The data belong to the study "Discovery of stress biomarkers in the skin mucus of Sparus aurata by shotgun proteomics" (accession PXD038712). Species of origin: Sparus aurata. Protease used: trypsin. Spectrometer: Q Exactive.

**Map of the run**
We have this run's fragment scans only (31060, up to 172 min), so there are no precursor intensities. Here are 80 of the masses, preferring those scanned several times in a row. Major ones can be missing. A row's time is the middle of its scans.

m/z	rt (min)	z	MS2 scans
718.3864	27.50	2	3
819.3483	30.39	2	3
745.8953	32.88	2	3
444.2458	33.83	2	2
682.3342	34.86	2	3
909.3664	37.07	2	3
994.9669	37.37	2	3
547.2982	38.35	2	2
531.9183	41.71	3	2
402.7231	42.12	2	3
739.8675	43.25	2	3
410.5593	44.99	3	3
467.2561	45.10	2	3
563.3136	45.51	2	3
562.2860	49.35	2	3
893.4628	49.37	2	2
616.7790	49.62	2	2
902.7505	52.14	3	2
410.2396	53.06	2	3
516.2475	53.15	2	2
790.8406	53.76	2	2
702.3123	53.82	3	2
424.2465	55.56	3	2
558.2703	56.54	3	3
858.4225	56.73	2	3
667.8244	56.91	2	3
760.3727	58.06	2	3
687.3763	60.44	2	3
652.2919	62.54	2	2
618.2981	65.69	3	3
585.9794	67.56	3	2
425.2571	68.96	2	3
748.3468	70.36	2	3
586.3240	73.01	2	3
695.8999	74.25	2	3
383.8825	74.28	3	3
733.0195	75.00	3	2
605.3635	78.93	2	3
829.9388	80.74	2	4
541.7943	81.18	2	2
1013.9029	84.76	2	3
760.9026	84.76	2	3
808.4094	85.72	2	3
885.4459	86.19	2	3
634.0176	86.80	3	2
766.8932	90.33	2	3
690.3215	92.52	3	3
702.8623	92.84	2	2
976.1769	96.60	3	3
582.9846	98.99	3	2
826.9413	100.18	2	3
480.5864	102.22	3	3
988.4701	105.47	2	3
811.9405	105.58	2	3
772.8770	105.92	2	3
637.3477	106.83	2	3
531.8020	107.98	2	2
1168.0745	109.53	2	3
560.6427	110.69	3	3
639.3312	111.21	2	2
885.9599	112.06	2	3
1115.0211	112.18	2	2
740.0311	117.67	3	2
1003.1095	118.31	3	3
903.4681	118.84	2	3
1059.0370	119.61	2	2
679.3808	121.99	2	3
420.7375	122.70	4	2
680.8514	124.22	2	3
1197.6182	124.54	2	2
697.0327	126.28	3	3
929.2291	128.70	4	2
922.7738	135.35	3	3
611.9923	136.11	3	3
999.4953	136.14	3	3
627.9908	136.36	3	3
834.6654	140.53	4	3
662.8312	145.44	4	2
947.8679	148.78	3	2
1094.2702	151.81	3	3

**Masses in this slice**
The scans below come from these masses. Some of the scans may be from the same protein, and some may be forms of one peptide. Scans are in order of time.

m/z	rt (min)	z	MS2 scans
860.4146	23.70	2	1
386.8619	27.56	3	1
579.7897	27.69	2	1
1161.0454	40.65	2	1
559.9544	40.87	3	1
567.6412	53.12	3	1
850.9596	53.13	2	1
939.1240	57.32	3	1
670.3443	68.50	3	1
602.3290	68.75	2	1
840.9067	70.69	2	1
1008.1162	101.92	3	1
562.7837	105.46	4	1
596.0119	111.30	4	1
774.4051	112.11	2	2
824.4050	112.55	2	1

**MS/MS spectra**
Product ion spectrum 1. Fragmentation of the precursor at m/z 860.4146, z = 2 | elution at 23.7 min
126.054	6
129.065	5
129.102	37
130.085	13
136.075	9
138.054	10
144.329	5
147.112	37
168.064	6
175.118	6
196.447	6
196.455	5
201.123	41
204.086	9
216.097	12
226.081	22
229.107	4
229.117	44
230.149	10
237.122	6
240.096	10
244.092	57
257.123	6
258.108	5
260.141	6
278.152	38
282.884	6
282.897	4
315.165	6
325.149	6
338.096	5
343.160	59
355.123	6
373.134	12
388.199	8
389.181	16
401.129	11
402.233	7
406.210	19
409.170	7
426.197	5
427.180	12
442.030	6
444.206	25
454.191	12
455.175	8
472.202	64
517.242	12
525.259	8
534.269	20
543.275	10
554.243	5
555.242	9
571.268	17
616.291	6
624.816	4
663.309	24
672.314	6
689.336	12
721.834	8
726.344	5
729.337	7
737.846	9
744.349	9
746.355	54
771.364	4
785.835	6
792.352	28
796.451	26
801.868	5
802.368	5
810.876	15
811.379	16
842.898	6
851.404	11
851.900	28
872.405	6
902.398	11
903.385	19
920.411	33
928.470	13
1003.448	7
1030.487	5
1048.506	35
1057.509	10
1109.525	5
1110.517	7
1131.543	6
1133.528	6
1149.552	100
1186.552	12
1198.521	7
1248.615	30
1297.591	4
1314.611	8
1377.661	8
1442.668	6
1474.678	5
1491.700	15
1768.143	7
Suggested sequence: VENEVTKQEEQQMK (confidence 0.99)
Source protein: Crystallin beta-gamma domain containing 1a (crybg1a, A0A671W128)
What each peak is:
y9 1149.552
b4 472.202
b3 343.160
int. EN 244.092
y12^2 746.355
b2 229.117
a2 201.123
y2 278.152
y1 147.112
y1-H2O 129.102
y8 1048.506
y7 920.411
y10 1248.615
precursor-NH3^2 851.900
y6 792.352
a4 444.206
y5 663.309
int. EN-H2O 226.081
y4 534.269
y7-NH3 903.385
y3 406.210
b5 571.268
y13^2+i 811.379
y3-NH3 389.181
y12 1491.700
y13^2 810.876
b8 928.470
y1-NH3 130.085
int. ENE 373.134
y11^2 689.336
b10 1186.552
y4-NH3 517.242
int. EN-CO 216.097
b4-H2O 454.191
precursor-H2O^2 851.404
y7-H2O 902.398
a5 543.275
b9 1057.509
int. TK 230.149
int. QE-H2O 240.096
y12-NH3^2 737.846
y3-H2O 388.199
b4-NH3 455.175
b11 1314.611
b12^2 721.834
y11 1377.661
b6 672.314
b12 1442.668
y9-H2O 1131.543
y2-H2O 260.141
a3 315.165
int. ENE-H2O 355.123
b3-H2O 325.149
int. QQ 257.123
y13-NH3^2 802.368
y8-H2O 1030.487
int. QE 258.108
y13-H2O^2 801.868
y12-NH3 1474.678
b5-NH3 554.243
y10^2 624.816
b11-NH3 1297.591

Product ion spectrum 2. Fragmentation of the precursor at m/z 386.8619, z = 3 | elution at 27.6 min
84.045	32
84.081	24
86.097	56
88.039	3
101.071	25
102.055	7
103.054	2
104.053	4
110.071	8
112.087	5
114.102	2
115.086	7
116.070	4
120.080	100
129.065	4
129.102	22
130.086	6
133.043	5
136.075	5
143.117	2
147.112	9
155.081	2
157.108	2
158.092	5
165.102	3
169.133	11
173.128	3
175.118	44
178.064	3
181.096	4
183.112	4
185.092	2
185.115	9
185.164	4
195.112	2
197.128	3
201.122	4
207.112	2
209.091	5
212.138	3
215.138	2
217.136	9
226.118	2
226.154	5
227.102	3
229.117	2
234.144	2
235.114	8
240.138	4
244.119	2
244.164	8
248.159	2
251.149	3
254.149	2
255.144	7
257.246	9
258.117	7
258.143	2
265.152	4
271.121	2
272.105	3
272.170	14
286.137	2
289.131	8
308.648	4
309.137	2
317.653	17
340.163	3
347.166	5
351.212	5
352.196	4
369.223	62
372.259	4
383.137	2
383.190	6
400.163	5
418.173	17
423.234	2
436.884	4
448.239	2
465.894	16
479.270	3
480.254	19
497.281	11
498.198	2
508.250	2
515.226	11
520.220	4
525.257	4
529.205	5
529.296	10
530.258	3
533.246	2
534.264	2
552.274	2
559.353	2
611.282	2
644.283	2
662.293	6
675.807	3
Suggested sequence: C[Carbamidomethyl]KEPFQPPR (confidence 0.99)
Source protein: trypsin (LOC115596837, A0A671WY39)
What each peak is:
immonium F 120.080
y3 369.223
y1 175.118
immonium E-H2O 84.045
immonium Q 101.071
immonium K-NH3 84.081
y4-NH3 480.254
b3 418.173
y2 272.170
y4 497.281
b4 515.226
y3^2 185.115
b2 289.131
immonium E 102.055
y2-NH3 255.144
b4^2 258.117
b5 662.293
y3-H2O 351.212
a1 133.043
y1-NH3 158.092
immonium R-NH3 112.087
b3-H2O 400.163
int. EP-H2O 209.091
y3-NH3 352.196
b2-NH3 272.105
y4-H2O 479.270
int. EP 227.102
int. PP 195.112
b2-H2O 271.121
y1-H2O 157.108
b5-H2O 644.283
b4-NH3 498.198
int. KE 258.143
int. QP 226.118

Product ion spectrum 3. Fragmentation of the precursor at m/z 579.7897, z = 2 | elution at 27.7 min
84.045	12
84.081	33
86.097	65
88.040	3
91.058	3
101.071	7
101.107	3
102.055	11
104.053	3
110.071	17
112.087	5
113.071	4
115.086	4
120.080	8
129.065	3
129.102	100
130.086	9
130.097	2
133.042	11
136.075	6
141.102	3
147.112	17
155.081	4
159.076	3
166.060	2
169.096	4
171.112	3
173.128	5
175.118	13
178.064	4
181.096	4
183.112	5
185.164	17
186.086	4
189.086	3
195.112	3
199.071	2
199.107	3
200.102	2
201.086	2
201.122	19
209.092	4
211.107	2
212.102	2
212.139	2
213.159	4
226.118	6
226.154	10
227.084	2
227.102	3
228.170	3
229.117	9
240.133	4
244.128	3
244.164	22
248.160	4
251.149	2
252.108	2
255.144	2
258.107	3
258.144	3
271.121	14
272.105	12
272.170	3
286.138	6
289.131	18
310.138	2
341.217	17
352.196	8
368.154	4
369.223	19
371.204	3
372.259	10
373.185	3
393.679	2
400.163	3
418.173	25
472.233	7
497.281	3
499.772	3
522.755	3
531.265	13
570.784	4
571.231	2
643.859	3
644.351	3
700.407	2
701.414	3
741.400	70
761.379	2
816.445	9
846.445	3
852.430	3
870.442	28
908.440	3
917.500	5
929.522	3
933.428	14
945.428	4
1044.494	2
The same neutral mass as scan 2, at another charge and at about the same time. The peaks in common include scan 2's b2, b3, y1, y2, y3 and y4.
Suggested sequence: C[Carbamidomethyl]KEPFQPPR (confidence 0.99)
Source protein: trypsin (LOC115596837, A0A671WY39)
What each peak is:
y6 741.400
immonium K-NH3 84.081
y7 870.442
b3 418.173
y3 369.223
b2 289.131
b2-H2O 271.121
y1 175.118
immonium E-H2O 84.045
b2-NH3 272.105
a1 133.042
immonium E 102.055
immonium F 120.080
y3-NH3 352.196
immonium Q 101.071
immonium R-NH3 112.087
precursor-H2O^2 570.784
y7-H2O 852.430
y5 644.351
b3-H2O 400.163
y4 497.281
y8^2 499.772
y6^2 371.204
y2 272.170
int. PFQ 373.185
immonium K 101.107
y2-NH3 255.144

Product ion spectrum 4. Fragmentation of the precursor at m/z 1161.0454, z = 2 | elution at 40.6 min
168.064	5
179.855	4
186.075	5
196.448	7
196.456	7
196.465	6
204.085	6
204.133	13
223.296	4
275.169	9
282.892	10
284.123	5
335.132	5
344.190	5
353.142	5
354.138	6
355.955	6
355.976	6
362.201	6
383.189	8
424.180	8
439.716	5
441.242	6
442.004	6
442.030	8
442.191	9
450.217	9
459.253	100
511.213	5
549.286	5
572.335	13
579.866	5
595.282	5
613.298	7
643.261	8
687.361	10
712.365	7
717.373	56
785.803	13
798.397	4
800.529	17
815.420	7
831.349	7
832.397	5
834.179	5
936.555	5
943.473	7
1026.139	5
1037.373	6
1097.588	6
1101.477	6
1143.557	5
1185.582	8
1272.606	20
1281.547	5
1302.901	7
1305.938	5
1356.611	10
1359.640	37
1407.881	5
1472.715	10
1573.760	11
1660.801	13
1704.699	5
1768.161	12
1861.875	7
Suggested sequence: EATSASNSTLSSNQQQDLPSAGK (confidence 0.99)
Source protein: Crystallin beta-gamma domain containing 1a (crybg1a, A0A671W128)
What each peak is:
y5 459.253
y13 1359.640
y12 1272.606
y2 204.133
y6 572.335
y16 1660.801
y15 1573.760
y14 1472.715
y7 687.361
b5-H2O 442.191
y3 275.169
y11 1185.582
b7-H2O 643.261
b9-H2O 831.349
y18 1861.875
y9 943.473
y8 815.420
y4 362.201
y5-H2O 441.242
y4-H2O 344.190
b3-H2O 284.123
y8-NH3 798.397

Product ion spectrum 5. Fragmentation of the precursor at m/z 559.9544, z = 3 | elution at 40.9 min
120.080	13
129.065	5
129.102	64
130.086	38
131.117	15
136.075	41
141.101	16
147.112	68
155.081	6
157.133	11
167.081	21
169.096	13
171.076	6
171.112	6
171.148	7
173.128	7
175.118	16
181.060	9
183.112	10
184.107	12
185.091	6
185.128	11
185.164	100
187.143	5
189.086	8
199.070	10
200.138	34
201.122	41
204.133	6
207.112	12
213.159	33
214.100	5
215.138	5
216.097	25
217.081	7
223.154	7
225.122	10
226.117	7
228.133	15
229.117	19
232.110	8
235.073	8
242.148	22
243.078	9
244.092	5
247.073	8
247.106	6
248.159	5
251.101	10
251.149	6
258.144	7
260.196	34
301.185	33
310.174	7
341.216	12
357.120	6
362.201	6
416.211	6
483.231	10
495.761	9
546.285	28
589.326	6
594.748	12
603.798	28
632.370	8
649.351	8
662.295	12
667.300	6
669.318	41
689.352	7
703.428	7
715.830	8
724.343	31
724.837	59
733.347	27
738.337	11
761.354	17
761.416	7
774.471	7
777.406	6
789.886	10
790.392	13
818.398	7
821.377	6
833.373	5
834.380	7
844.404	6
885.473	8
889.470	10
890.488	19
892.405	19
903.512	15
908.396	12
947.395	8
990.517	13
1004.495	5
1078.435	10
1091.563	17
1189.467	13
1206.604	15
Suggested sequence: VLQMDTTQERSEIK (confidence 0.99)
Source protein: Crystallin beta-gamma domain containing 1a (crybg1a, A0A671W128)
What each peak is:
a2 185.164
y1 147.112
y1-H2O 129.102
y12-NH3^2 724.837
y11^2 669.318
y1-NH3 130.086
y2 260.196
b2 213.159
y12-H2O^2 724.343
y10^2 603.798
y9^2 546.285
y12^2 733.347
y9 1091.563
y13^2+i 790.392
y8 990.517
b3 341.216
y13^2 789.886
y7 889.470
y8^2 495.761
y5 632.370
y6 761.416

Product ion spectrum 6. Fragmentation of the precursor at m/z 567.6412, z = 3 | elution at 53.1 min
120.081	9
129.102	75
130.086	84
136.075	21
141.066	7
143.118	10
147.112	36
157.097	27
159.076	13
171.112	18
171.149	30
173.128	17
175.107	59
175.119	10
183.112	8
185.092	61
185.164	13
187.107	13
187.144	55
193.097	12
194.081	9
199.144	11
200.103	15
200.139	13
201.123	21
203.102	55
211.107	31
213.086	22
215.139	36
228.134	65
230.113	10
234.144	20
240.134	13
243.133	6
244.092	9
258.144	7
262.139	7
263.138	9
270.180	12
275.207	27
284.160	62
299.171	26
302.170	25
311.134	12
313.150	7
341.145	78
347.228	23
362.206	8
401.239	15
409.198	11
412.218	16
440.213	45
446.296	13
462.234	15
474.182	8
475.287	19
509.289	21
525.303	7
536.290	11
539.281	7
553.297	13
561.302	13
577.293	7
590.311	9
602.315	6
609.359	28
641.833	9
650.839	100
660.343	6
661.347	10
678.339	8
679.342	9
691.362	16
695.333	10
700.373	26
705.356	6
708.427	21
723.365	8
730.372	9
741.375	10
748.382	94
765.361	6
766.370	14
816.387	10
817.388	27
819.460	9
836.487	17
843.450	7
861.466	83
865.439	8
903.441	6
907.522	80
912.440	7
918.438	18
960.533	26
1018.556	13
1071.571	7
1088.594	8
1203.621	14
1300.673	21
Suggested sequence: TTVVPDQVLGTDAEKK (confidence 0.99)
Source protein: Crystallin beta-gamma domain containing 1a (crybg1a, A0A671W128)
What each peak is:
y12^2 650.839
y7 748.382
y1-NH3 130.086
y8 861.466
int. PDQ 341.145
y1-H2O 129.102
b3-H2O 284.160
b2-H2O 185.092
a2 175.107
b2 203.102
int. VPDQ 440.213
y1 147.112
int. VV-CO 171.149
y2 275.207
y9 960.533
y13^2 700.373
b3 302.170
int. PD 213.086
int. TV 201.123
y12 1300.673
y4 475.287
int. LG 171.112
int. TV-CO 173.128
y6 691.362
b4 401.239
y11 1203.621
int. GT 159.076
int. EK-H2O 240.134
int. PDQVL 553.297
int. VLG 270.180
int. VV 199.144
y10-NH3^2 536.290
int. LG-CO 143.118
b7 741.375
int. DQ 244.092
y12-H2O^2 641.833
y7-H2O 730.372
y5 590.311
int. TV-H2O 183.112
y10 1088.594
b7-H2O 723.365
y10-NH3 1071.571
int. GT-H2O 141.066
y8-H2O 843.450
int. EK 258.144
y11^2 602.315
Probably mixed in: VQAQVYVLSK, charge 2, m/z 567.83; its peaks: b2 228.134, y2 234.144, b3 299.171, y3 347.228, y4 446.296, y5 609.359, y6 708.427, y7 836.487, y8 907.522

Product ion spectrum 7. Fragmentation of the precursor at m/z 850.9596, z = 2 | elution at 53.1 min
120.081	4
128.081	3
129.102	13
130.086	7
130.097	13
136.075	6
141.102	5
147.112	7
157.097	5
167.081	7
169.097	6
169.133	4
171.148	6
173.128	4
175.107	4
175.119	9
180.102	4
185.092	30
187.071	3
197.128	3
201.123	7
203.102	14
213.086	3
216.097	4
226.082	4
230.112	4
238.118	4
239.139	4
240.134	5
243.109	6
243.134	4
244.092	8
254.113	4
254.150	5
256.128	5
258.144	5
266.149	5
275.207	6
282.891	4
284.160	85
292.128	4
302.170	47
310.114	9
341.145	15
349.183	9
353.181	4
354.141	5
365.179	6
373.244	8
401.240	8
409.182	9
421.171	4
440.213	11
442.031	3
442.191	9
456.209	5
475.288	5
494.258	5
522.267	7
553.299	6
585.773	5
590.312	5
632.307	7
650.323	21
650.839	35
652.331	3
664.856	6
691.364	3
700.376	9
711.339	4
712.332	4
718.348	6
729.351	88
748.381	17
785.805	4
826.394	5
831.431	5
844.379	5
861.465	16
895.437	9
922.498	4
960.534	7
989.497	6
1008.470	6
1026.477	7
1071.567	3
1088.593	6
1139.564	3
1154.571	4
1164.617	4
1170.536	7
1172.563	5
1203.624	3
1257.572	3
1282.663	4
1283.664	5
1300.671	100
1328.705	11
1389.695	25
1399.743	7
Same neutral mass as scan 6, at another charge and at about the same time. The peaks in common include that scan's y7, y8, y9, y10, y11, y12, y12^2 and y13^2.
Suggested sequence: TTVVPDQVLGTDAEKK (confidence 0.99)
Source protein: Crystallin beta-gamma domain containing 1a (crybg1a, A0A671W128)
What each peak is:
y12 1300.671
b3-H2O 284.160
b3 302.170
y12^2 650.839
b2-H2O 185.092
y7 748.381
y8 861.465
int. PDQ 341.145
b2 203.102
y1-H2O 129.102
int. VPDQ 440.213
y13^2 700.376
a4 373.244
b4 401.240
int. DQ 244.092
y13 1399.743
y9 960.534
y1 147.112
y1-NH3 130.086
int. TV 201.123
y2 275.207
int. PDQVL 553.299
y10 1088.593
int. EK-H2O 240.134
y4 475.288
int. EK 258.144
y5 590.312
y12-H2O+i 1283.664
a2 175.107
int. DQ-CO 216.097
int. VP-CO 169.133
int. TV-CO 173.128
y12-H2O 1282.663
y11 1203.624
y6 691.364
int. DA 187.071
int. PD 213.086
y10-NH3 1071.567
int. VP 197.128
Probably mixed in: DGHVLQPSSSPSVSPASADPPADSSR, charge 3, m/z 850.07; its peaks: y1 175.119, b3 310.114, y3 349.183, b4 409.182, b5 522.267, b6 650.323, y7 729.351, y8 844.379, b10 1008.470, y12 1170.536, y13 1257.572

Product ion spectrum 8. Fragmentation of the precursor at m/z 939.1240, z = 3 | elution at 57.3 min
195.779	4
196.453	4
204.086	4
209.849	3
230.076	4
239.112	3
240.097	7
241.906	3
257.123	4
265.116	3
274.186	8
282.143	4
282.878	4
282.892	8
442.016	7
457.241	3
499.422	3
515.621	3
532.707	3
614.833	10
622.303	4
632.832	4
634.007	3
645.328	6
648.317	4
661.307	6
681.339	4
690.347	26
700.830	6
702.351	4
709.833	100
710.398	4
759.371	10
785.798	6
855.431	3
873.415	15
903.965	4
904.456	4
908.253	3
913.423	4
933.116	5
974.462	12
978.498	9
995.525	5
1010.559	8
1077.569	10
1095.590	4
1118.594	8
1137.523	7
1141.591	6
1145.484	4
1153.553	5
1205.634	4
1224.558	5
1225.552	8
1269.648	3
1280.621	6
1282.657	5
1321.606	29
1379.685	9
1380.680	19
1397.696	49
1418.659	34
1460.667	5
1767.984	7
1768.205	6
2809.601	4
Suggested sequence: QQAETRPLAVTSDPPSYTNGGGGQEVR (confidence 0.99)
Source protein: Signal transducing adaptor molecule (SH3 domain and ITAM motif) 2 (STAM2, A0A671X2G9)
What each peak is:
y14^2 709.833
b13 1397.696
y14 1418.659
y13 1321.606
b13-H2O^2 690.347
b13-NH3 1380.680
y9 873.415
y10 974.462
y8 759.371
b10-NH3 1077.569
b13-H2O 1379.685
b9-NH3 978.498
y2 274.186
y12+i 1225.552
b2-NH3 240.097
y11 1137.523
y14-H2O^2 700.830
y6 645.328
y13^2 661.307
y12 1224.558
precursor-H2O^3 933.116
b9 995.525
y7 702.351
int. PPS 282.143
b2 257.123
b12-H2O^2 632.832
b2-H2O 239.112
int. YT 265.116

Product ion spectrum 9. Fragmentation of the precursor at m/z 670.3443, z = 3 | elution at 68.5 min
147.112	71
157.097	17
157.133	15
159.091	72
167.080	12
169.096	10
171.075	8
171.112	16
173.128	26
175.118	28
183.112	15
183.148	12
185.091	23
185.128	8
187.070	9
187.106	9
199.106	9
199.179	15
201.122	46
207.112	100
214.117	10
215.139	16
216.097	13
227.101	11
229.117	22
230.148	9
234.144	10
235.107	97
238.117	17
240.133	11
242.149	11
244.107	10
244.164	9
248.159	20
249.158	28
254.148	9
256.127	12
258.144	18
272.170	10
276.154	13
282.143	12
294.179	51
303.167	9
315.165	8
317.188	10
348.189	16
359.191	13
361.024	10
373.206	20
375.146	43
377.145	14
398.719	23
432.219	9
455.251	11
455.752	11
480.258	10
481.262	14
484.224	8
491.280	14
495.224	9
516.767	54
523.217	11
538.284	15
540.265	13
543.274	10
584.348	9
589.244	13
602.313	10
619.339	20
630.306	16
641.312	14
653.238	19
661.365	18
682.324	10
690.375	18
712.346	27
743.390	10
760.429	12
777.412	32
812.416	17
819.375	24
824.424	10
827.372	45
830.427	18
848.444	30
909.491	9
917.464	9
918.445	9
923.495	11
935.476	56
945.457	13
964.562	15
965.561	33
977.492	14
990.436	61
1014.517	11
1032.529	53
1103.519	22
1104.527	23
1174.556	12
Suggested sequence: SLKEDGISFPSASAQGSTVK (confidence 0.98)
Source protein: Signal transducing adaptor molecule (SH3 domain and ITAM motif) 2 (STAM2, A0A671X2G9)
What each peak is:
y1 147.112
y10 935.476
y11^2 516.767
y11 1032.529
b2 201.122
y8 777.412
y9 848.444
a2 173.128
y6 619.339
y7 690.375
b8 830.427
int. GIS 258.144
b8-H2O 812.416
int. PSA-H2O 238.117
int. ISF 348.189
b6 630.306
b2-H2O 183.112
b9 977.492
y5 491.280
int. PSA 256.127
y11-H2O 1014.517
int. GIS-H2O 240.133
b7 743.390
y6-NH3 602.313
y10-H2O 917.464
y10-NH3 918.445

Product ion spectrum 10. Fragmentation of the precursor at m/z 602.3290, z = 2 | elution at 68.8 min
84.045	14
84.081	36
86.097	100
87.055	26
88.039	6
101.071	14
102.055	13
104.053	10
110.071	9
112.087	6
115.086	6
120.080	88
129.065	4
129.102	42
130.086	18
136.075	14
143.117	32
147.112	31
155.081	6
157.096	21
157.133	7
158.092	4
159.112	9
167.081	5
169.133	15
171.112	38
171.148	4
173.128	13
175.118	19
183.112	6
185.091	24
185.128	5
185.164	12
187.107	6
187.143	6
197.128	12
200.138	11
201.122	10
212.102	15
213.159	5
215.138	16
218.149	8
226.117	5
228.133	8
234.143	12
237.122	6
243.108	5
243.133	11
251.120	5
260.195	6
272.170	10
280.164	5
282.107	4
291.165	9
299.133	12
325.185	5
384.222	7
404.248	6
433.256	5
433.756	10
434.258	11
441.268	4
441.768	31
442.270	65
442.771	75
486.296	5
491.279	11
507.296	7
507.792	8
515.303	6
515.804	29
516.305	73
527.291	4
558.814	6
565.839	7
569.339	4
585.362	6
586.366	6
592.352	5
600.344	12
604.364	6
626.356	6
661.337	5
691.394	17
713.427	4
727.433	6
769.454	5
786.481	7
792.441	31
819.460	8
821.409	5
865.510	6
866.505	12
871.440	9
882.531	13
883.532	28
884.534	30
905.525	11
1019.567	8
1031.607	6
Suggested sequence: SPNLTSISLGSK (confidence 0.90)
Source protein: Crystallin beta-gamma domain containing 1a (crybg1a, A0A671W128)
What each peak is:
immonium L/I 86.097
y1-H2O 129.102
immonium K-NH3 84.081
y8 792.441
y1 147.112
immonium N 87.055
b2 185.091
a2 157.096
y1-NH3 130.086
y7 691.394
y2 234.143
b3 299.133
y9 905.525
y5 491.279
y3 291.165
y10 1019.567
y11^2 558.814
y6 604.364
y4 404.248
int. PNL 325.185
b2-H2O 167.081
b3-NH3 282.107

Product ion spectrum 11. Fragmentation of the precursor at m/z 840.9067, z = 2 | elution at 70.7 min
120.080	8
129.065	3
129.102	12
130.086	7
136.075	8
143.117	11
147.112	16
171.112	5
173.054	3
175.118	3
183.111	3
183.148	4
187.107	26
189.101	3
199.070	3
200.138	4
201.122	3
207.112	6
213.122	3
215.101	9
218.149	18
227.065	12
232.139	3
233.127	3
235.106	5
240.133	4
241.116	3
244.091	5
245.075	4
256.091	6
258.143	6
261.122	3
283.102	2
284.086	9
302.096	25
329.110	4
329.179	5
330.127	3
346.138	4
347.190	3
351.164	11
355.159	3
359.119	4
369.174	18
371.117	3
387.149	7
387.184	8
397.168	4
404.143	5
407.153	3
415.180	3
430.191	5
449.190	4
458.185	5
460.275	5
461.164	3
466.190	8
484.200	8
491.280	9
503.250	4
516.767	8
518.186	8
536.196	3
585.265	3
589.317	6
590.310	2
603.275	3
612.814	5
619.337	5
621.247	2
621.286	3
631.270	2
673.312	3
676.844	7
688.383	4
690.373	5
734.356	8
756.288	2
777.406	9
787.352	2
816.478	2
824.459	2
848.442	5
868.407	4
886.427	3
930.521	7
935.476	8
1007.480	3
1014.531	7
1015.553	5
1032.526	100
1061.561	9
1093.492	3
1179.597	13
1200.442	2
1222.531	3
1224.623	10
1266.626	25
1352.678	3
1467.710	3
Against scan 9, the neutral mass is about 328.21 Da lighter. Recurring here: that scan's y5, y6, y7, y8, y9, y10, y11 and y11^2. Moved by the same mass: scan 9's b6 to 302.096 (b3 here), b7 to 415.180 (b4 here).
Suggested sequence: EDGISFPSASAQGSTVK (confidence 0.99)
Source protein: Signal transducing adaptor molecule (SH3 domain and ITAM motif) 2 (STAM2, A0A671X2G9)
What each peak is:
y11 1032.526
y13 1266.626
b3 302.096
y1 147.112
y12 1179.597
y1-H2O 129.102
b2-H2O 227.065
int. GI-CO 143.117
y8 777.406
b3-H2O 284.086
y5 491.280
y10 935.476
a4 387.184
y11^2 516.767
immonium F 120.080
b5-H2O 484.200
y1-NH3 130.086
int. GIS 258.143
int. SF-CO 207.112
y9 848.442
y7 690.373
y6 619.337
int. SF 235.106
int. GI 171.112
b4-H2O 397.168
b2 245.075
int. GIS-H2O 240.133
b4 415.180
int. IS 201.122
int. IS-H2O 183.111
int. DG 173.054
b6-H2O 631.270

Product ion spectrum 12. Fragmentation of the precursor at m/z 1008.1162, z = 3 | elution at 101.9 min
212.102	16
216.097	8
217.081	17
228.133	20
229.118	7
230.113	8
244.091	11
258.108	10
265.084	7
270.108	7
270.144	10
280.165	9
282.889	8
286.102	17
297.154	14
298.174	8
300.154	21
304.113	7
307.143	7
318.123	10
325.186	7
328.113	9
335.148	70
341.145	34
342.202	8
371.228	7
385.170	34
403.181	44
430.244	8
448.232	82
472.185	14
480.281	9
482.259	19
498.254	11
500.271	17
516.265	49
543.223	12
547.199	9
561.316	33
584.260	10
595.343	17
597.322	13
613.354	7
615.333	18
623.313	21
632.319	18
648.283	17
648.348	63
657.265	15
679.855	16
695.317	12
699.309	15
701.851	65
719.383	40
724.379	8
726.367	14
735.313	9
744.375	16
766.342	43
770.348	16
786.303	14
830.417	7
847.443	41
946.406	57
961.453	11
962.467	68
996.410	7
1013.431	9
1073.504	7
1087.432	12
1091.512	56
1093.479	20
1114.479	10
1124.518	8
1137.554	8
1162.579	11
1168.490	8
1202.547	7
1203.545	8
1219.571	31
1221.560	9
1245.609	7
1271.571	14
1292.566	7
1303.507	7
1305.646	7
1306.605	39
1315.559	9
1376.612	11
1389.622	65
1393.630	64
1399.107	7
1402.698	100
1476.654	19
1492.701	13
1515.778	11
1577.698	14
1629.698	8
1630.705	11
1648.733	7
Suggested sequence: NLPNEMANETAESEVSSQEDQASIIC[Carbamidomethyl]R (confidence 0.99)
Source protein: Crystallin beta-gamma domain containing 1a (crybg1a, A0A671W128)
What each peak is:
y3 448.232
y2 335.148
y8 962.467
y12 1393.630
y5 648.348
y9 1091.512
int. SEVS 403.181
y7 847.443
y6 719.383
y11 1306.605
int. PNE 341.145
y4 561.316
y10 1219.571
b2 228.133
int. ES 217.081
int. PN 212.102
b7 770.348
int. PNEMAN 657.265
b6 699.309
int. PNEM 472.185
y13 1492.701
int. PNEMA 543.223
int. NE 244.091
b15+i 1630.705
y12-NH3 1376.612
int. QE 258.108
y2-NH3 318.123
b10 1114.479
b9 1013.431
y10-NH3+i 1203.545
int. QE-CO 230.113
b15 1629.698
b11-NH3 1168.490
int. SQ 216.097
y23^2 1292.566
y10-NH3 1202.547
b3 325.186
y9-H2O 1073.504
b9-NH3 996.410
y7-NH3 830.417
int. EV 229.118
Probably mixed in: GEHTQNVPLSVTLATSPAQFPNSPDSSDK, charge 3, m/z 1008.83; its peaks: y6 648.283, y7 735.313, b7 766.342, y9 946.406, y10 1093.479, b11 1162.579, y13 1389.622, y14 1476.654, y15 1577.698, y16 1648.733

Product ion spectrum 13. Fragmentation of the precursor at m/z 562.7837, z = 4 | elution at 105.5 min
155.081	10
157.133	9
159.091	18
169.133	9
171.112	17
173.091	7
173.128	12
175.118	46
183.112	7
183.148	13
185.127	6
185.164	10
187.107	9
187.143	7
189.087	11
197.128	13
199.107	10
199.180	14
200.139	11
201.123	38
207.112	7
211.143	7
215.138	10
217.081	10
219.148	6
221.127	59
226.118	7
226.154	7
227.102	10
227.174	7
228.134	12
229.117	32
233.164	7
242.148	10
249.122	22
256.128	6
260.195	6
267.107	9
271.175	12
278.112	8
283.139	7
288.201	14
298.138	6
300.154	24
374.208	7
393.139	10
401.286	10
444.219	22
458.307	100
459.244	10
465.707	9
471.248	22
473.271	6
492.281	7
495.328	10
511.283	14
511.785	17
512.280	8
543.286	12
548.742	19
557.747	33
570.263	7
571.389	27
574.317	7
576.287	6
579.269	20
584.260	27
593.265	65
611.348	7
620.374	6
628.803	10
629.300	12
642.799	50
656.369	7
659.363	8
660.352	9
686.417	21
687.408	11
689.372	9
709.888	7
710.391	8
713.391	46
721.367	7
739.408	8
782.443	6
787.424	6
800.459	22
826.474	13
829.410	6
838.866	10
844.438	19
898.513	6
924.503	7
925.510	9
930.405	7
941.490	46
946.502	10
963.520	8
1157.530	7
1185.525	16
Suggested sequence: HENYRETPSAVYNDIGLLR selected as M+1 (confidence 0.99)
Source protein: trypsin (LOC115596837, A0A671WY39)
What each peak is:
y4 458.307
b10^2 593.265
b11^2 642.799
y1 175.118
b9^2 557.747
b10-H2O^2 584.260
y5 571.389
y7 800.459
y6 686.417
b9-H2O^2 548.742
b10 1185.525
y2 288.201
y2-NH3 271.175
int. YND 393.139
b14^2 838.866
y3 401.286
y8-NH3 946.502
b7^2 465.707
b2 267.107
y8 963.520
y12^2 659.363
y13^2+i 710.391
y13^2 709.888
a10 1157.530
b7 930.405
y7-H2O 782.443
int. PSA 256.128

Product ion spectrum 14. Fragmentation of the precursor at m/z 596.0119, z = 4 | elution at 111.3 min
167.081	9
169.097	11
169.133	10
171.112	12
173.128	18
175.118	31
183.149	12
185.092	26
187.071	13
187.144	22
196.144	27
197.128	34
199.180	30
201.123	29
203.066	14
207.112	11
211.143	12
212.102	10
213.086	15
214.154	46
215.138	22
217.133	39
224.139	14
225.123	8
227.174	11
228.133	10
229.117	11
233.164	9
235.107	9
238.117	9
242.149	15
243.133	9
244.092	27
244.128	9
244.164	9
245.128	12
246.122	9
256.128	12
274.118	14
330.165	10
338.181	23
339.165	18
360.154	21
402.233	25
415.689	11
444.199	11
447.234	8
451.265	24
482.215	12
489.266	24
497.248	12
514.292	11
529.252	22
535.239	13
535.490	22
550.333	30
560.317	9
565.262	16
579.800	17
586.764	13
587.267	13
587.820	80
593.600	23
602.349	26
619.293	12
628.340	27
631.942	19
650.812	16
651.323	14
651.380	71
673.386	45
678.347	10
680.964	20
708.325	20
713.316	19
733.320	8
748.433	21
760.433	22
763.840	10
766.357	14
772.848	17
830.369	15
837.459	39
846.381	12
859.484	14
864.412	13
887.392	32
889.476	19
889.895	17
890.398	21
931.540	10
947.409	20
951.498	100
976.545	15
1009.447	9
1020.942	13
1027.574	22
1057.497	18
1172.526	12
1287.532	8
Suggested sequence: GADPFDSFEDKDGLGPHNFC[Carbamidomethyl]R (confidence 0.99)
Source protein: trypsin (LOC115596837, A0A671WY39)
What each peak is:
y7 887.392
y1 175.118
b3 244.092
y15^3 593.600
y9^2 529.252
y18^4+i 535.490
int. DPF 360.154
y15^2+i 890.398
y16^2 947.409
y12^2 708.325
y17^3 680.964
y16^3 631.942
y18^3 713.316
y9 1057.497
y15^2 889.895
y13^2 772.848
y11^2 650.812
y6 830.369
y17^2 1020.942
y10^2+i 587.267
y10^2 586.764
y18^4 535.239
y3 482.215
y10 1172.526
y14^2 846.381
y7^2 444.199
y6^2 415.689
int. GLG 228.133
y13-H2O^2 763.840
y5 733.320
Probably mixed in: GTASIMSIPASVAISPSAK, charge 3, m/z 596.66; its peaks: y4 402.233, y5 489.266, y6 602.349, y7 673.386, y9 859.484, y11 1027.574

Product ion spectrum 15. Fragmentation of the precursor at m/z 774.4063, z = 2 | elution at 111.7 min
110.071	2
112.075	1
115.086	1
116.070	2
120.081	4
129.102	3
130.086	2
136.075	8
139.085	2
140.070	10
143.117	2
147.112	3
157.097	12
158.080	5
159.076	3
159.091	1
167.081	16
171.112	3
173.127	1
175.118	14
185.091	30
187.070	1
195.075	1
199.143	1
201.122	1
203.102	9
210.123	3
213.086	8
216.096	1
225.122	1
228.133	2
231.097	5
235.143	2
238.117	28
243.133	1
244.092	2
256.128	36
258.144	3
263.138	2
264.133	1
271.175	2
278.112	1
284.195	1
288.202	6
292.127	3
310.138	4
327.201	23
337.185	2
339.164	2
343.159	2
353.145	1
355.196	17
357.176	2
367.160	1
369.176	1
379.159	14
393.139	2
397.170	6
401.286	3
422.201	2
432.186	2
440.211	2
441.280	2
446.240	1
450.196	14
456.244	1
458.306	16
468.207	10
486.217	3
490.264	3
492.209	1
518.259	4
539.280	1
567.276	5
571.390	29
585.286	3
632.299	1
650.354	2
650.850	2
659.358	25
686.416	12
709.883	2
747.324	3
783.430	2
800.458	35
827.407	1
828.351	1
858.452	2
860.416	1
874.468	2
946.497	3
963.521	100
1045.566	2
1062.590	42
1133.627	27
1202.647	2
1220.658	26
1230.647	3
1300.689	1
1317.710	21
Suggested sequence: ETPSAVYNDIGLLR (confidence 0.99)
Source protein: trypsin (LOC115596837, A0A671WY39)
What each peak is:
y8 963.521
y9 1062.590
int. PSA 256.128
y7 800.458
int. PS 185.091
y5 571.390
int. PSA-H2O 238.117
y10 1133.627
y11 1220.658
y12^2 659.358
y12 1317.710
int. PSAV 355.196
y4 458.306
int. PS-H2O 167.081
y1 175.118
int. PS-CO 157.097
y6 686.416
b5-H2O 468.207
a2 203.102
b2-H2O 213.086
immonium Y 136.075
y2 288.202
b4-H2O 397.170
b2 231.097
b6-H2O 567.276
int. PSAVY 518.259
b3-H2O 310.138
y8-NH3 946.497
int. AV 171.112
int. SA 159.076
int. SAV 258.144
b6 585.286
b5 486.217
y3 401.286
int. AV-CO 143.117
y11-H2O 1202.647
int. YND 393.139
y12-NH3^2 650.850
y2-NH3 271.175
y12-H2O^2 650.354
y7-NH3 783.430
int. VY-CO 235.143
int. VY 263.138
y4-NH3 441.280
int. TPSA 357.176
int. NDI 343.159
y13^2 709.883
y9-NH3 1045.566
int. IGL 284.195
int. PSAVYN 632.299
int. VYND 492.209
y12-NH3 1300.689
int. YN 278.112

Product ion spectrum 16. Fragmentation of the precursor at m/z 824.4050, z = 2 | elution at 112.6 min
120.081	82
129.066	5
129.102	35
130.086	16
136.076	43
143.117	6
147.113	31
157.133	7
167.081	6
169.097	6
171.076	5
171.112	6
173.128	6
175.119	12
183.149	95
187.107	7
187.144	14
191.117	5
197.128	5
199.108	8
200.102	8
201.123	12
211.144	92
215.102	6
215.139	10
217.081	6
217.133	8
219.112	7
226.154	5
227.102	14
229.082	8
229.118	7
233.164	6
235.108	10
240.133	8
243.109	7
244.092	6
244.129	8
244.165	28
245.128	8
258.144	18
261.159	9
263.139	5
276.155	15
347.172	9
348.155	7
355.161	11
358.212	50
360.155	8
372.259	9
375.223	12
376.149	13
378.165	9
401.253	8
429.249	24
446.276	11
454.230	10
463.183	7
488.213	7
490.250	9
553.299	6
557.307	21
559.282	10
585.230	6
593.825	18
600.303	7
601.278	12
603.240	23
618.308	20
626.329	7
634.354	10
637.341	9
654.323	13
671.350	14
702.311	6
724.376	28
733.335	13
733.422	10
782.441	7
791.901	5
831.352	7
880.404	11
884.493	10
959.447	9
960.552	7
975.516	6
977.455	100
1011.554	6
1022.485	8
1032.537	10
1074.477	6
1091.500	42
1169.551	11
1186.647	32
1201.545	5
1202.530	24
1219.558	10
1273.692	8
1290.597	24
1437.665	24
Suggested sequence: PLFAQNPFDQDVEK (confidence 0.99)
Source protein: Signal transducing adaptor molecule (SH3 domain and ITAM motif) 2 (STAM2, A0A671X2G9)
What each peak is:
y8 977.455
a2 183.149
b2 211.144
immonium F 120.081
b3 358.212
y9 1091.500
y1-H2O 129.102
y1 147.113
y11 1290.597
y10-NH3 1202.530
y12 1437.665
b4 429.249
int. PFDQD 603.240
b5 557.307
y5 618.308
y2-H2O 258.144
y1-NH3 130.086
y2 276.155
b6 671.350
y6 733.335
b6-NH3 654.323
y5-NH3 601.278
y3 375.223
int. VE-CO 201.123
y7 880.404
y10 1219.558
y4 490.250
y8-H2O 959.447
int. LF 261.159
int. FAQ 347.172
a4 401.253
int. PFD 360.155
int. PF 245.128
int. AQ 200.102
int. PF-CO 217.133
y5-H2O 600.303
int. DV-CO 187.107
int. VE 229.118
int. PFDQ 488.213
int. FA 219.112
int. QN 243.109
int. DQ 244.092
int. LF-CO 233.164
y9-NH3 1074.477
int. DV 215.102
int. PFDQDV 702.311
int. FA-CO 191.117
y10-H2O 1201.545

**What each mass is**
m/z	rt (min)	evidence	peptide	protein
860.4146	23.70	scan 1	VENEVTKQEEQQMK	crybg1a
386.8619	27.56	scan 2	C[Carbamidomethyl]KEPFQPPR	trypsin (A0A671WY39)
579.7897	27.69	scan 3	C[Carbamidomethyl]KEPFQPPR	trypsin (A0A671WY39)
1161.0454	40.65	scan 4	EATSASNSTLSSNQQQDLPSAGK	crybg1a
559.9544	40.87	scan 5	VLQMDTTQERSEIK	crybg1a
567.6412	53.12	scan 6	TTVVPDQVLGTDAEKK	crybg1a
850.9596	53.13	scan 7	TTVVPDQVLGTDAEKK	crybg1a
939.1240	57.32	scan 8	QQAETRPLAVTSDPPSYTNGGGGQEVR	STAM2
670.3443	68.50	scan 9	SLKEDGISFPSASAQGSTVK	STAM2
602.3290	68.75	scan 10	SPNLTSISLGSK	crybg1a
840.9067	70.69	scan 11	EDGISFPSASAQGSTVK	STAM2
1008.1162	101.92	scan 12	NLPNEMANETAESEVSSQEDQASIIC[Carbamidomethyl]R	crybg1a
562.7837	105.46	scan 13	HENYRETPSAVYNDIGLLR selected as M+1	trypsin (A0A671WY39)
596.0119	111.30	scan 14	GADPFDSFEDKDGLGPHNFC[Carbamidomethyl]R	trypsin (A0A671WY39)
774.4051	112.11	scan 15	ETPSAVYNDIGLLR	trypsin (A0A671WY39)
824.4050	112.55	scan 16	PLFAQNPFDQDVEK	STAM2

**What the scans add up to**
- Scans 1, 4, 5, 6, 7, 10 and 12: 6 peptides of Crystallin beta-gamma domain containing 1a (crybg1a, A0A671W128). These scans cover residues 194-205, 370-383, 414-429, 491-517, 544-557 and 1830-1852 of its 2667 residues.
- Scans 2, 3, 13, 14 and 15: 4 peptides of trypsin (LOC115596837, A0A671WY39). These scans cover residues 151-159, 237-257 and 465-483 of its 628 residues.
- Scans 8, 9, 11 and 16: 4 peptides of Signal transducing adaptor molecule (SH3 domain and ITAM motif) 2 (STAM2, A0A671X2G9). These scans cover residues 2-15, 134-153 and 181-207 of its 511 residues.